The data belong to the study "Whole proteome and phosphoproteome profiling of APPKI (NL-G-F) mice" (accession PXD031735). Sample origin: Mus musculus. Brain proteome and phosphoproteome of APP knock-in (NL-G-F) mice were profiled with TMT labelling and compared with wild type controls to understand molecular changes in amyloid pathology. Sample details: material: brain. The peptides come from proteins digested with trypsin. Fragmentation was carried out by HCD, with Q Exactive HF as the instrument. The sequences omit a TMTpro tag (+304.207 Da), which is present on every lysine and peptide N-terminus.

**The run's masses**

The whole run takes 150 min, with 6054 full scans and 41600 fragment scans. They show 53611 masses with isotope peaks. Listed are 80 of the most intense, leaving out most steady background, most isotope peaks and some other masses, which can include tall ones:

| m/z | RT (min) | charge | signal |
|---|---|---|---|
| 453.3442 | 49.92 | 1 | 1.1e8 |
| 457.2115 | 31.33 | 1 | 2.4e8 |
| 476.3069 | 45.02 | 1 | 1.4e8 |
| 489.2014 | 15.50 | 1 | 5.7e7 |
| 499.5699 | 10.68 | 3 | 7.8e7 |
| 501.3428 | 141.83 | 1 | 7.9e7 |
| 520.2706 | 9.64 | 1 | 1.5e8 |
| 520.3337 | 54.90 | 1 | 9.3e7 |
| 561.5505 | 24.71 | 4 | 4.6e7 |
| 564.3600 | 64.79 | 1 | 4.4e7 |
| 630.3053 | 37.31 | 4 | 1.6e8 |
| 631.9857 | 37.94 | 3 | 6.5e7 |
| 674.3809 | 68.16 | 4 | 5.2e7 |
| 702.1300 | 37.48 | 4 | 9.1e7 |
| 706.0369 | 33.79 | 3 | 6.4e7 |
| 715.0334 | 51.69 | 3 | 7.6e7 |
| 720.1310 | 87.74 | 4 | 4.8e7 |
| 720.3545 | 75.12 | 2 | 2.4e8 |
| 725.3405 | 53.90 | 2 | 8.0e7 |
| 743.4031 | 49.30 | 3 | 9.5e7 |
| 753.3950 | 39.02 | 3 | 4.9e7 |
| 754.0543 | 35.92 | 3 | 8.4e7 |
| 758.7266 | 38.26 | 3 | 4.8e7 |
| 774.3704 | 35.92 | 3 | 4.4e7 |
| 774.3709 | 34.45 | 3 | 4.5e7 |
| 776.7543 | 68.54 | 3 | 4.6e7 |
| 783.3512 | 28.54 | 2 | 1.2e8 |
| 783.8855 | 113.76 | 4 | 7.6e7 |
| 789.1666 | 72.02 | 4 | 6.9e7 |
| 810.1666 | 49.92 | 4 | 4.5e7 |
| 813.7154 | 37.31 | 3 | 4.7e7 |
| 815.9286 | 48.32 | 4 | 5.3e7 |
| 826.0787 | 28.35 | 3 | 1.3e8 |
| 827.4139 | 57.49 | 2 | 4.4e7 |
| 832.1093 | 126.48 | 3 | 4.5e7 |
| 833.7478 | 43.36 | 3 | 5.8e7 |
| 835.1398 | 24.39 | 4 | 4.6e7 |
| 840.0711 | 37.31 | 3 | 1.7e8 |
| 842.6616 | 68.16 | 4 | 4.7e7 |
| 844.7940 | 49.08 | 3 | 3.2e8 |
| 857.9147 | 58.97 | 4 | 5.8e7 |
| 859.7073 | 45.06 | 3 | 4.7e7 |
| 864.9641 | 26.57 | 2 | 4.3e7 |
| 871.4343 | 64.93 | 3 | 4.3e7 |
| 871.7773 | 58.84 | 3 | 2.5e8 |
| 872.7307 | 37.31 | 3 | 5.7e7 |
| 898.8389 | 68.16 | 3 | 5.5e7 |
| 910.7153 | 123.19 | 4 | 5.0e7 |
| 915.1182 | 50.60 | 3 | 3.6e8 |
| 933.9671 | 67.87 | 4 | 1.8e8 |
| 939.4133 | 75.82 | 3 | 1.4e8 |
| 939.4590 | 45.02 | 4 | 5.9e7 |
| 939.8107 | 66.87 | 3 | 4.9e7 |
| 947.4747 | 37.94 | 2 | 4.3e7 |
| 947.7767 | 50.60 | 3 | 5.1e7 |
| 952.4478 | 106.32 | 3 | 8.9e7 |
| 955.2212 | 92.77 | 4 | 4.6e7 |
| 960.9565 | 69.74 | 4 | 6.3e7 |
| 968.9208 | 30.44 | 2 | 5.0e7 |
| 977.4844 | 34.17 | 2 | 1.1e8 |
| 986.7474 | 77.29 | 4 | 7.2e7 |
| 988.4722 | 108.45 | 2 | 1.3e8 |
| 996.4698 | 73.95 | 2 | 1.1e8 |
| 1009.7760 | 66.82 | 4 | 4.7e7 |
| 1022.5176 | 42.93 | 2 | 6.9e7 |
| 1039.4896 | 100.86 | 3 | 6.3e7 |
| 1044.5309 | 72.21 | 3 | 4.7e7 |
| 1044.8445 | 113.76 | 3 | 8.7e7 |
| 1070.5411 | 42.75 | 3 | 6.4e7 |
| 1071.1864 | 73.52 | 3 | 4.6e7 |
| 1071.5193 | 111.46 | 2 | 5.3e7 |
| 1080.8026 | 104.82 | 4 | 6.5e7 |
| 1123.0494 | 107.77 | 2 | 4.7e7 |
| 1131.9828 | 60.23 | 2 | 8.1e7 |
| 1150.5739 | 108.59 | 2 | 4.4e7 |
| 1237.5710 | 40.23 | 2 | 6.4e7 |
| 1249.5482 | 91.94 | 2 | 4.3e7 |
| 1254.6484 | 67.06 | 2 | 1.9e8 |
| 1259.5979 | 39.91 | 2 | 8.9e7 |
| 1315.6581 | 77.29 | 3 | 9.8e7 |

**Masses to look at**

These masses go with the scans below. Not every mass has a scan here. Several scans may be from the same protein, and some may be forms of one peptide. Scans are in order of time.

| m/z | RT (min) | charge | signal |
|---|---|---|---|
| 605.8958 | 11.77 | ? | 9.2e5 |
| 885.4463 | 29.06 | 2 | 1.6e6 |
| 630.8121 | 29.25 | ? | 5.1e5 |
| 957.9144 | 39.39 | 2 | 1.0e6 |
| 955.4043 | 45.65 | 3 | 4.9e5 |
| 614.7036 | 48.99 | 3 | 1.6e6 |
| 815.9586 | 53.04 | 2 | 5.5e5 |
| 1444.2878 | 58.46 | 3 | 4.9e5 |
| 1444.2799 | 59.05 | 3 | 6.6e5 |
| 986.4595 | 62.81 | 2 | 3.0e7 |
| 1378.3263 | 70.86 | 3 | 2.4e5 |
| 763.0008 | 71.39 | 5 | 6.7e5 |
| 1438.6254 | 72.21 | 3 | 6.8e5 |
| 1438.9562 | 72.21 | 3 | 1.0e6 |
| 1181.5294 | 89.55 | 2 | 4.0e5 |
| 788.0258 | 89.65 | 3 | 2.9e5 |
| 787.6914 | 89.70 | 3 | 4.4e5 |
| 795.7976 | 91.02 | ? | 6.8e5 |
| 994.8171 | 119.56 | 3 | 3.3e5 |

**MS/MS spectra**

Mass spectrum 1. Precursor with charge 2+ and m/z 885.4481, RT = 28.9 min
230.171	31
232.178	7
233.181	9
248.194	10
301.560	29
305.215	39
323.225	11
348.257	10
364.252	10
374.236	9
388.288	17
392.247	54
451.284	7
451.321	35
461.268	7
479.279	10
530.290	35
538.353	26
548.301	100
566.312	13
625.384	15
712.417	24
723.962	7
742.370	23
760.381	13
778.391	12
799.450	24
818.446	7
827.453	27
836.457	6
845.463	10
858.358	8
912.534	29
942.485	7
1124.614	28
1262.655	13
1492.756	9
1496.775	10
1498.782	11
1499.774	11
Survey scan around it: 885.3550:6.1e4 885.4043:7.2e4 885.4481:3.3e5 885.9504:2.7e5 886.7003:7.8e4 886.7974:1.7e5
What each peak is:
m/z 451.32: y1 +K
m/z 538.35: y2 +S
m/z 625.38: y3 +S
m/z 712.42: y4 +S
m/z 799.45: y5 +S
m/z 912.53: y6 +L
m/z 1124.61: y8 +PD
m/z 392.25: b1 +S
m/z 479.28: b2 +S
m/z 858.36: b5 +S[Phospho]PD
m/z 461.27: b2-H2O
m/z 548.30: b3-H3PO4
m/z 760.38: b5-H3PO4
m/z 364.25: a1
m/z 451.28: a2
m/z 836.46: precursor-H3PO4²⁺
m/z 305.22: tag ion
Peptide: SSS[Phospho]PDLSSSSK, probability 99%

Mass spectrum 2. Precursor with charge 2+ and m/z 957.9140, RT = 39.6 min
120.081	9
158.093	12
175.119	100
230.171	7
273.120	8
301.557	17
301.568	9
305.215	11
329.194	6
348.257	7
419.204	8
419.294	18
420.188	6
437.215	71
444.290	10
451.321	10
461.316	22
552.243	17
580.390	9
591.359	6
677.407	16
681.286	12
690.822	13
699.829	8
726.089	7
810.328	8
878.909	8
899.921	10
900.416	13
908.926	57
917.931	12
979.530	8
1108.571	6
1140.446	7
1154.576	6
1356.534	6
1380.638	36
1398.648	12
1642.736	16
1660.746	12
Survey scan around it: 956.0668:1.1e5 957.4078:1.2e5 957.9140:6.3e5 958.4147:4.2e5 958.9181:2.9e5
What each peak is:
m/z 175.12: y1 +R
m/z 437.22: y3 +FD
m/z 552.24: y4 +D
m/z 681.29: y5 +E
m/z 810.33: y6 +E
m/z 1140.45: y10
m/z 461.32: b1 +R
m/z 158.09: y1-NH3
m/z 273.12: y2-NH3
m/z 419.20: y3-H2O
m/z 420.19: y3-NH3
m/z 1356.53: y12-H3PO4
m/z 591.36: b2-NH3
m/z 677.41: b3-H3PO4
m/z 1380.64: b10-H3PO4
m/z 690.82: b10-H3PO4²⁺
m/z 1642.74: b12-H3PO4
m/z 580.39: a2
m/z 908.93: precursor-H3PO4²⁺
m/z 120.08: imm F
m/z 305.22: tag ion
Peptide: RFS[Phospho]SGGEEEDFDR, probability 98%

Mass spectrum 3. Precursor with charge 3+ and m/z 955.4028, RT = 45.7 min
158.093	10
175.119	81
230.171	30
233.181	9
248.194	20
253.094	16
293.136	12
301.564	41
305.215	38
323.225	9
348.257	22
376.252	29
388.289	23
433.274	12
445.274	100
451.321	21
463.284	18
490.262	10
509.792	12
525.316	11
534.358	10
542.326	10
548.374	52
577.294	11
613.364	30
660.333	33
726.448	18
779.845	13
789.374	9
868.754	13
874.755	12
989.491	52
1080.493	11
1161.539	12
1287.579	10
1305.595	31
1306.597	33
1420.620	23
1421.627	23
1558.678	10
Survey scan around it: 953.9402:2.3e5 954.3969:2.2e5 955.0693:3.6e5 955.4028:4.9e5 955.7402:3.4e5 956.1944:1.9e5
What each peak is:
m/z 175.12: y1 +R
m/z 490.26: y4 +SLD
m/z 577.29: y5 +S
m/z 376.25: b1 +A
m/z 158.09: y1-NH3
m/z 660.33: y6-CH4SO
m/z 789.37: y7-CH4SO
m/z 445.27: b2-H3PO4
m/z 542.33: b3-H3PO4
m/z 613.36: b4-H3PO4
m/z 726.45: b5-H3PO4
m/z 348.26: a1
m/z 305.22: tag ion
Peptide: AS[Phospho]PALGSGHHDGSGDS[Phospho]LEM[Oxidation]SSLDR via the M+1 peak, probability 60%; alternatively AS[Phospho]PALGS[Phospho]GHHDGSGDSLEM[Oxidation]SSLDR via the M+1 peak, probability 15%; alternatively AS[Phospho]PALGSGHHDGS[Phospho]GDSLEM[Oxidation]SSLDR via the M+1 peak, probability 15%
The fragments leave the site open.

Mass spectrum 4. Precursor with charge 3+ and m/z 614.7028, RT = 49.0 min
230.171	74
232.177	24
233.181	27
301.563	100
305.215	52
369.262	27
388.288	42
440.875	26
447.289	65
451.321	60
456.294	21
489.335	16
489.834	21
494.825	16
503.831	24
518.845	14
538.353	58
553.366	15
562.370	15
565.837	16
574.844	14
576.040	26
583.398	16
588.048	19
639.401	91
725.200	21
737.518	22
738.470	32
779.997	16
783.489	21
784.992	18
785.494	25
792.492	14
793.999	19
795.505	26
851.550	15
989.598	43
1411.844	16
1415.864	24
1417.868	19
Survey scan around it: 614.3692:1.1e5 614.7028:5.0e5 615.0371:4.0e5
What each peak is:
m/z 451.32: y1 +K
m/z 538.35: y2 +S
m/z 639.40: y3 +T
m/z 738.47: y4 +V
m/z 851.55: y5 +L
m/z 737.52: b1 +K
m/z 369.26: b1²⁺
m/z 447.29: b3-H3PO4²⁺
m/z 503.83: b4-H3PO4²⁺
m/z 553.37: b5-H3PO4²⁺
m/z 305.22: tag ion
Peptide: KSS[Phospho]LVTSK, probability 90%; alternatively KS[Phospho]SLVTSK, probability 10%
The fragments leave the site open.

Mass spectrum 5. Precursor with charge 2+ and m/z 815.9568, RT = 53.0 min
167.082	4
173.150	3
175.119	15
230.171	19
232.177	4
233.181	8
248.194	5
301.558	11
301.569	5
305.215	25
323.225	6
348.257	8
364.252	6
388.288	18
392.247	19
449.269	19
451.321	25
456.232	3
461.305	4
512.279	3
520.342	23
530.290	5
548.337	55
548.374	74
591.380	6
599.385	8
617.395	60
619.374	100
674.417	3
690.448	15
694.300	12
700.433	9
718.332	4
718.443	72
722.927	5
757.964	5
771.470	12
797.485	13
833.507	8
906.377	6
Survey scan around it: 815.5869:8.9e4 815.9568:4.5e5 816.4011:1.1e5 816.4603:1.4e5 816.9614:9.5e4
What each peak is:
m/z 451.32: y1 +K
m/z 548.37: y2 +P
m/z 392.25: b1 +S
m/z 449.27: b2 +G
m/z 548.34: b3 +V
m/z 619.37: b4 +A
m/z 718.44: b5 +V
m/z 617.40: y3-H3PO4
m/z 700.43: b5-H2O
m/z 797.49: b6-H2O
m/z 364.25: a1
m/z 520.34: a3
m/z 591.38: a4
m/z 690.45: a5
m/z 305.22: tag ion
Peptide: SGVAVPTS[Phospho]PK, probability 95%

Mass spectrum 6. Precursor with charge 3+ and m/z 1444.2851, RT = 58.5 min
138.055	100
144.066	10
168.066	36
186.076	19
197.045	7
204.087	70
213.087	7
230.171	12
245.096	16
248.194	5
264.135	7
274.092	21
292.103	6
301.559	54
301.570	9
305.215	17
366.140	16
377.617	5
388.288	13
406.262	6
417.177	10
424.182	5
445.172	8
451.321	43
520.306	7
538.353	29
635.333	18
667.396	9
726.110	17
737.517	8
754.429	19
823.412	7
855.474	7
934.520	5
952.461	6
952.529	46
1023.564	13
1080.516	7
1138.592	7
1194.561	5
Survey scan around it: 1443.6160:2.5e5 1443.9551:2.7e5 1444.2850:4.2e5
What each peak is:
m/z 451.32: y1 +K
m/z 538.35: y2 +S
m/z 667.40: y3 +E
m/z 754.43: y4 +S
m/z 855.47: y5 +T
m/z 952.53: y6 +P
m/z 1023.56: y7 +A
m/z 1138.59: y8 +D
m/z 406.26: b1 +T
m/z 520.31: b2 +N
m/z 635.33: b3 +D
m/z 823.41: b5 +ST
m/z 952.46: b6 +E
m/z 1080.52: b7 +Q
m/z 1194.56: b8 +N
m/z 934.52: y6-H2O
m/z 305.22: tag ion
Peptide: TNDSTEQNVSDGT[Phospho]PM[Oxidation]PDSYPTT[Phospho]PSSTDAPTSESK via the M+2 peak, probability 10%; alternatively TNDSTEQNVS[Phospho]DGTPM[Oxidation]PDSYPTT[Phospho]PSSTDAPTSESK via the M+2 peak, probability 10%; alternatively TNDSTEQNVS[Phospho]DGT[Phospho]PM[Oxidation]PDSYPTTPSSTDAPTSESK via the M+2 peak, probability 5%
The fragments leave the site open.

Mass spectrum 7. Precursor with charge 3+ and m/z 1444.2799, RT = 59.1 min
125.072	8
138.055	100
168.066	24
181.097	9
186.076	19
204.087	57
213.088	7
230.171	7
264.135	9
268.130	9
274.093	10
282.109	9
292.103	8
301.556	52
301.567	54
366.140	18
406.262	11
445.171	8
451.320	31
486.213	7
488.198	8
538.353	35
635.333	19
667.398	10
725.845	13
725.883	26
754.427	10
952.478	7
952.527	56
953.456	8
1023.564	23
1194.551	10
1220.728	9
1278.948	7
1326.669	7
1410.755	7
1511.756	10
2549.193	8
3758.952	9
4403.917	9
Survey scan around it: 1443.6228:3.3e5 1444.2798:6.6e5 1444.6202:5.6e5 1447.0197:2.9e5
What each peak is:
m/z 451.32: y1 +K
m/z 538.35: y2 +S
m/z 667.40: y3 +E
m/z 754.43: y4 +S
m/z 952.53: y6 +PT
m/z 1023.56: y7 +A
m/z 1326.67: y10 +STD
m/z 406.26: b1 +T
m/z 635.33: b3 +ND
m/z 1194.55: b8
m/z 488.20: int PSSTD
Peptide: TNDSTEQNVSDGT[Phospho]PM[Oxidation]PDSYPTT[Phospho]PSSTDAPTSESK via the M+2 peak, probability 15%; alternatively TNDSTEQNVS[Phospho]DGTPM[Oxidation]PDSYPTT[Phospho]PSSTDAPTSESK via the M+2 peak, probability 10%; alternatively TNDSTEQNVS[Phospho]DGT[Phospho]PM[Oxidation]PDSYPTTPSSTDAPTSESK via the M+2 peak, probability 10%
The fragments leave the site open.

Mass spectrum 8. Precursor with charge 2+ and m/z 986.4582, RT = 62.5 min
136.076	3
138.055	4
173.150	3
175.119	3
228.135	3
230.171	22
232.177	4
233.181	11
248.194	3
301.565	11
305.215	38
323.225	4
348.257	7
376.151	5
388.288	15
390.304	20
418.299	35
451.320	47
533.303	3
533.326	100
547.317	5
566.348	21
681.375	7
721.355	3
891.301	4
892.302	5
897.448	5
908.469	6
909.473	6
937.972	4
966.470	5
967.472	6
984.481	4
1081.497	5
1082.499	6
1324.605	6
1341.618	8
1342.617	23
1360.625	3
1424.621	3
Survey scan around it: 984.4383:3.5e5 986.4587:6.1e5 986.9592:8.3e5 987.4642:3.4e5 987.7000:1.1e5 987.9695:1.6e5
What each peak is:
m/z 451.32: y1 +K
m/z 566.35: y2 +D
m/z 681.38: y3 +D
m/z 897.45: y5 +SE
m/z 418.30: b1 +L
m/z 533.33: b2 +D
m/z 908.47: b5 +PYD
m/z 966.47: y6-H3PO4
m/z 1081.50: y7-H3PO4
m/z 1341.62: y9-H3PO4
m/z 390.30: a1
m/z 376.15: int DPY
m/z 136.08: imm Y
m/z 305.22: tag ion
m/z 909.47: b5 iso1
m/z 967.47: y6-H3PO4 iso1
m/z 1082.50: y7-H3PO4 iso1
Peptide: LDPYDS[Phospho]SEDDK, probability 95%

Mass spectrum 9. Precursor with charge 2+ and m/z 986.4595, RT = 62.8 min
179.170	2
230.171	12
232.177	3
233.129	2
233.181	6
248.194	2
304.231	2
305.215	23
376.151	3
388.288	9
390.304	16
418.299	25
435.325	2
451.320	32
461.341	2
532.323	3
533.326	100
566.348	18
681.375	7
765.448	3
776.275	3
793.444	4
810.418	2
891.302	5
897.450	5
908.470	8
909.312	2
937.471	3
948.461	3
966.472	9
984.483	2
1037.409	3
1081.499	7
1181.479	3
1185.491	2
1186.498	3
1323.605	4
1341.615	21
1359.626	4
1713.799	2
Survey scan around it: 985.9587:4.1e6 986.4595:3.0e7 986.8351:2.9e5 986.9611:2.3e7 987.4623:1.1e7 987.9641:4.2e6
The same precursor as scan 8 and at about the same time. Recurring here: scan 8's b1, b2, b5, y1, y2, y3 and y5.
What each peak is:
m/z 451.32: y1 +K
m/z 566.35: y2 +D
m/z 681.38: y3 +D
m/z 810.42: y4 +E
m/z 897.45: y5 +S
m/z 418.30: b1 +L
m/z 533.33: b2 +D
m/z 793.44: b4 +PY
m/z 908.47: b5 +D
m/z 966.47: y6-H3PO4
m/z 1081.50: y7-H3PO4
m/z 1341.62: y9-H3PO4
m/z 390.30: a1
m/z 765.45: a4
m/z 937.47: precursor-H3PO4²⁺
m/z 376.15: int DPY
m/z 305.22: tag ion
Peptide: LDPYDS[Phospho]SEDDK, probability 95%

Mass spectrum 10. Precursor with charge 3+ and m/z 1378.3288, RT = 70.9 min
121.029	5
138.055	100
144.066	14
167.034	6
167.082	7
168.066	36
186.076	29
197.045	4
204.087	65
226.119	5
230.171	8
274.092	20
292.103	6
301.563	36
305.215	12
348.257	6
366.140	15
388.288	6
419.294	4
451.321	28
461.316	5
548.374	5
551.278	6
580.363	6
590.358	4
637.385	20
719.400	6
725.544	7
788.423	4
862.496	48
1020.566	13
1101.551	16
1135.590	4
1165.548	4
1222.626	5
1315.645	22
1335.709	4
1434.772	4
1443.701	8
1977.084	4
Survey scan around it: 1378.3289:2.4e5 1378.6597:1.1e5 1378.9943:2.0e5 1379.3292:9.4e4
What each peak is:
m/z 451.32: y1 +K
m/z 580.36: y2 +E
m/z 637.39: y3 +G
m/z 862.50: y5 +PQ
m/z 1020.57: y7 +GT
m/z 1135.59: y8 +D
m/z 1222.63: y9 +S
m/z 1335.71: y10 +I
m/z 1434.77: y11 +V
m/z 461.32: b1 +R
m/z 590.36: b2 +E
m/z 719.40: b3 +E
m/z 1165.55: b7
m/z 788.42: b4-H2O
m/z 1101.55: b7-CH4SO
m/z 1315.65: b9-CH4SO
m/z 1443.70: b10-CH4SO
m/z 305.22: tag ion
Peptide: REESPM[Oxidation]DVDQPS[Phospho]PSAQDTQSIVISDGTPQGEK, probability 35%; alternatively REESPM[Oxidation]DVDQPSPSAQDTQS[Phospho]IVISDGTPQGEK, probability 20%; alternatively REESPM[Oxidation]DVDQPSPS[Phospho]AQDTQSIVISDGTPQGEK, probability 15%; alternatively REESPM[Oxidation]DVDQPSPSAQDT[Phospho]QSIVISDGTPQGEK, probability 15%
The fragments leave the site open.

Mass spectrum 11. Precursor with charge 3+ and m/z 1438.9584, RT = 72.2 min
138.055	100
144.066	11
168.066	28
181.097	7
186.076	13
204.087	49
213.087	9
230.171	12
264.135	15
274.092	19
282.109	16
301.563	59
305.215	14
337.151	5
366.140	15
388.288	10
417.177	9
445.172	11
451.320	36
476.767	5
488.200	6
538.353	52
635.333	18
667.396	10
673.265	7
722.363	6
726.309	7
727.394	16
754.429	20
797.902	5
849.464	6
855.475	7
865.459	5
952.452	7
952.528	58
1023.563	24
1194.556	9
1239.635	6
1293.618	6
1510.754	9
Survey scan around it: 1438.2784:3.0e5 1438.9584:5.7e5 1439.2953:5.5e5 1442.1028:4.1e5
What each peak is:
m/z 451.32: y1 +K
m/z 538.35: y2 +S
m/z 667.40: y3 +E
m/z 754.43: y4 +S
m/z 855.48: y5 +T
m/z 952.53: y6 +P
m/z 476.77: y6²⁺
m/z 1023.56: y7 +A
m/z 1239.64: y9 +TD
m/z 1510.75: y12 +PSS
m/z 635.33: b3 +TND
m/z 722.36: b4 +S
m/z 952.45: b6 +TE
m/z 1194.56: b8 +QN
m/z 1293.62: b9 +V
m/z 488.20: int PSSTD
m/z 305.22: tag ion
Peptide: TNDSTEQNVSDGT[Phospho]PMPDSYPTT[Phospho]PSSTDAPTSESK via the M+2 peak, probability 20%; alternatively TNDSTEQNVS[Phospho]DGTPMPDSYPTT[Phospho]PSSTDAPTSESK via the M+2 peak, probability 10%; alternatively TNDSTEQNVS[Phospho]DGT[Phospho]PMPDSYPTTPSSTDAPTSESK via the M+2 peak, probability 10%; alternatively TNDSTEQNVSDGT[Phospho]PMPDS[Phospho]YPTTPSSTDAPTSESK via the M+2 peak, probability 5%
The fragments leave the site open.

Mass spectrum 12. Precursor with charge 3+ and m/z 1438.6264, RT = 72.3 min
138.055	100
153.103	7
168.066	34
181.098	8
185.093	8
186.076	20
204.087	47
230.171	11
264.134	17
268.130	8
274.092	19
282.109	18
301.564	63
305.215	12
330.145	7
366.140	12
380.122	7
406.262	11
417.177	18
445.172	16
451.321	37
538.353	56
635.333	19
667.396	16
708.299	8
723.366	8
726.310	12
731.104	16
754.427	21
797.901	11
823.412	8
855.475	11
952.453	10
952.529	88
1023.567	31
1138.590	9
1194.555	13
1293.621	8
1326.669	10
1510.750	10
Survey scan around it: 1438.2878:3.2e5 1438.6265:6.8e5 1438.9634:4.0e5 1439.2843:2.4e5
What each peak is:
m/z 451.32: y1 +K
m/z 538.35: y2 +S
m/z 667.40: y3 +E
m/z 754.43: y4 +S
m/z 855.48: y5 +T
m/z 952.53: y6 +P
m/z 1023.57: y7 +A
m/z 1138.59: y8 +D
m/z 1326.67: y10 +ST
m/z 1510.75: y12 +PS
m/z 406.26: b1 +T
m/z 635.33: b3 +ND
m/z 823.41: b5 +ST
m/z 952.45: b6 +E
m/z 1194.56: b8 +QN
m/z 1293.62: b9 +V
m/z 185.09: int PS
m/z 380.12: int PTT[Phospho]
m/z 305.22: tag ion
Peptide: TNDSTEQNVSDGT[Phospho]PMPDSYPTT[Phospho]PSSTDAPTSESK via the M+1 peak, probability 25%; alternatively TNDSTEQNVS[Phospho]DGTPMPDSYPTT[Phospho]PSSTDAPTSESK via the M+1 peak, probability 10%; alternatively TNDSTEQNVS[Phospho]DGT[Phospho]PMPDSYPTTPSSTDAPTSESK via the M+1 peak, probability 10%; alternatively TNDSTEQNVSDGT[Phospho]PMPDS[Phospho]YPTTPSSTDAPTSESK via the M+1 peak, probability 5%
The fragments leave the site open.

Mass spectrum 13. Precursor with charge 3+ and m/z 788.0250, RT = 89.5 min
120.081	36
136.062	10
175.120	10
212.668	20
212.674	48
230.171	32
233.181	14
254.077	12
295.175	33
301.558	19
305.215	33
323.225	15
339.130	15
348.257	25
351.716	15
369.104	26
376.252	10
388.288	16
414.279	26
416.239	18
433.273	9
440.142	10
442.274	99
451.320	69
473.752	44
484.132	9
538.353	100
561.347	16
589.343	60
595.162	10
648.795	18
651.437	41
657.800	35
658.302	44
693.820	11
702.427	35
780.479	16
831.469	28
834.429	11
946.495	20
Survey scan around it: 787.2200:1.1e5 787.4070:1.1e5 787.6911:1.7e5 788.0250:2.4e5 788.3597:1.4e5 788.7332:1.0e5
What each peak is:
m/z 451.32: y1 +K
m/z 538.35: y2 +S
m/z 651.44: y3 +L
m/z 780.48: y4 +E
m/z 442.27: b1 +H
m/z 589.34: b2 +F
m/z 295.18: b2²⁺
m/z 702.43: b3 +L
m/z 351.72: b3²⁺
m/z 831.47: b4 +E
m/z 416.24: b4²⁺
m/z 946.50: b5 +D
m/z 473.75: b5²⁺
m/z 414.28: a1
m/z 561.35: a2
m/z 120.08: imm F
m/z 305.22: tag ion
Peptide: HFLEDS[Phospho]S[Phospho]DDAELSK via the M+1 peak, probability 99%

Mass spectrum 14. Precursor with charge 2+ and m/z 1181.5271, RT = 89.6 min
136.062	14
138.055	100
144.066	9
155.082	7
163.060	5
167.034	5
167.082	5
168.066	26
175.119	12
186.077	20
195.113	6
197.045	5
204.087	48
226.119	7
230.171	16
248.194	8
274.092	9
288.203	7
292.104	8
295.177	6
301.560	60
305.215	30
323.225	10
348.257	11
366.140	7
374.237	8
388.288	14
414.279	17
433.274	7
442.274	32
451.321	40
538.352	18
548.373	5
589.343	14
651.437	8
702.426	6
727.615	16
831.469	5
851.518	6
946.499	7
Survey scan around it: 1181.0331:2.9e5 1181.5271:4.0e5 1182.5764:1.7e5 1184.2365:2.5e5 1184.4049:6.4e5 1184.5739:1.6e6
What each peak is:
m/z 451.32: y1 +K
m/z 538.35: y2 +S
m/z 651.44: y3 +L
m/z 851.52: y5 +AE
m/z 442.27: b1 +H
m/z 589.34: b2 +F
m/z 702.43: b3 +L
m/z 831.47: b4 +E
m/z 946.50: b5 +D
m/z 414.28: a1
m/z 305.22: tag ion
Peptide: HFLEDS[Phospho]S[Phospho]DDAELSK via the M+1 peak, probability 90%

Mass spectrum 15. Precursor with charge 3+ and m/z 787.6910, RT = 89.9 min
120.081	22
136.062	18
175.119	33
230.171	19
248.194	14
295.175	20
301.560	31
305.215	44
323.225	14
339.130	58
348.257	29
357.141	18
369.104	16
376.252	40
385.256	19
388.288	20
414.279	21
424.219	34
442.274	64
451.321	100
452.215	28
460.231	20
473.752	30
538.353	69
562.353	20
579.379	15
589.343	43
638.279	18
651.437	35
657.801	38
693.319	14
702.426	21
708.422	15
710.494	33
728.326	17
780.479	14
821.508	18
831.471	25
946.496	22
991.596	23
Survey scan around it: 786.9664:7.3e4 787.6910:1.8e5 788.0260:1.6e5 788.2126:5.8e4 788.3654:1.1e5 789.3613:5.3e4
What each peak is:
m/z 451.32: y1 +K
m/z 538.35: y2 +S
m/z 651.44: y3 +L
m/z 780.48: y4 +E
m/z 442.27: b1 +H
m/z 589.34: b2 +F
m/z 295.18: b2²⁺
m/z 702.43: b3 +L
m/z 831.47: b4 +E
m/z 946.50: b5 +D
m/z 473.75: b5²⁺
m/z 414.28: a1
m/z 120.08: imm F
m/z 305.22: tag ion
Peptide: HFLEDS[Phospho]S[Phospho]DDAELSK, probability 99%

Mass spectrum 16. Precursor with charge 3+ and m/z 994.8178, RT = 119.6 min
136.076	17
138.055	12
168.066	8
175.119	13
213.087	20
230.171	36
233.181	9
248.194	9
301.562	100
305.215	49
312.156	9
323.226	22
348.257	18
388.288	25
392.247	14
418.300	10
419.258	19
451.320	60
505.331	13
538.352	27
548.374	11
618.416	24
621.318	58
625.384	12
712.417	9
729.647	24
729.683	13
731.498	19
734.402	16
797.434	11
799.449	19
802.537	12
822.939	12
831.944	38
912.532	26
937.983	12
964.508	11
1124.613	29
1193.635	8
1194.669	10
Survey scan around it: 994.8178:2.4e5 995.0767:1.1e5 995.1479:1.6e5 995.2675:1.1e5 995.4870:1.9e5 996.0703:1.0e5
What each peak is:
m/z 451.32: y1 +K
m/z 538.35: y2 +S
m/z 625.38: y3 +S
m/z 712.42: y4 +S
m/z 799.45: y5 +S
m/z 912.53: y6 +L
m/z 1124.61: y8 +PD
m/z 419.26: b1 +N
m/z 621.32: b3 +SD
m/z 734.40: b4 +L
m/z 1194.67: b8
m/z 1193.64: y9-H3PO4
m/z 964.51: b6-H2O
m/z 797.43: b12-H3PO4²⁺
m/z 305.22: tag ion
Peptide: NSDLFTVLSRSS[Phospho]S[Phospho]PDLSSSSK, probability 40%; alternatively NSDLFTVLSRS[Phospho]SS[Phospho]PDLSSSSK, probability 20%; alternatively NSDLFTVLS[Phospho]RSSS[Phospho]PDLSSSSK, probability 15%; alternatively NSDLFT[Phospho]VLSRSSS[Phospho]PDLSSSSK, probability 15%
The fragments leave the site open.

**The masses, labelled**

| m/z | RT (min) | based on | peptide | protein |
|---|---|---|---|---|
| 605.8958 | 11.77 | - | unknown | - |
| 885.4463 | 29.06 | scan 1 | SSS[Phospho]PDLSSSSK | Fry |
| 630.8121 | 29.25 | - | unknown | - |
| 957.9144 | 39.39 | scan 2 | RFS[Phospho]SGGEEEDFDR | Ablim3 |
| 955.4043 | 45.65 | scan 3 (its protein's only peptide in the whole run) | AS[Phospho]PALGSGHHDGSGDS[Phospho]LEM[Oxidation]SSLDR via the M+1 peak (site uncertain) | Tomm70 (rests on one peptide) |
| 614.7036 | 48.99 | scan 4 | KSS[Phospho]LVTSK (site uncertain) | Ensa |
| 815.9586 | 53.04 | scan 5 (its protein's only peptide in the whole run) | SGVAVPTS[Phospho]PK | Pdcd4 (rests on one peptide) |
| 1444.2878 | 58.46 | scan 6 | TNDSTEQNVSDGT[Phospho]PM[Oxidation]PDSYPTT[Phospho]PSSTDAPTSESK via the M+2 peak (only a guess) | Huwe1, if the peptide is right |
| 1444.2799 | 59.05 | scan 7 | TNDSTEQNVSDGT[Phospho]PM[Oxidation]PDSYPTT[Phospho]PSSTDAPTSESK via the M+2 peak (only a guess) | Huwe1, if the peptide is right |
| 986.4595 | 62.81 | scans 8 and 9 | LDPYDS[Phospho]SEDDK | Septin4 |
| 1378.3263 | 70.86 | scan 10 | REESPM[Oxidation]DVDQPS[Phospho]PSAQDTQSIVISDGTPQGEK (site uncertain) | Huwe1 |
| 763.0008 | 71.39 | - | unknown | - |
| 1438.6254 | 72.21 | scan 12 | TNDSTEQNVSDGT[Phospho]PMPDSYPTT[Phospho]PSSTDAPTSESK via the M+1 peak (only a guess) | Huwe1, if the peptide is right |
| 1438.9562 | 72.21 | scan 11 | TNDSTEQNVSDGT[Phospho]PMPDSYPTT[Phospho]PSSTDAPTSESK via the M+2 peak (only a guess) | Huwe1, if the peptide is right |
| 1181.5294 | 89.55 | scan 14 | HFLEDS[Phospho]S[Phospho]DDAELSK via the M+1 peak | Septin4 |
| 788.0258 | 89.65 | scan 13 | HFLEDS[Phospho]S[Phospho]DDAELSK via the M+1 peak | Septin4 |
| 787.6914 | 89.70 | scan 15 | HFLEDS[Phospho]S[Phospho]DDAELSK | Septin4 |
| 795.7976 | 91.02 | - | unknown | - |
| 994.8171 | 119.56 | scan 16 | NSDLFTVLSRSS[Phospho]S[Phospho]PDLSSSSK (site uncertain) | Fry |

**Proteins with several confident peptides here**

- Scans 1 and 16: 2 peptides of Protein furry homolog (Fry, E9Q8I9). These scans cover residues 1928-1948 of its 3020 residues.
- Scans 8, 9, 13, 14 and 15: 2 peptides of Septin-4 (Septin4, P28661). These scans cover residues 23-36 and 112-122 of its 478 residues.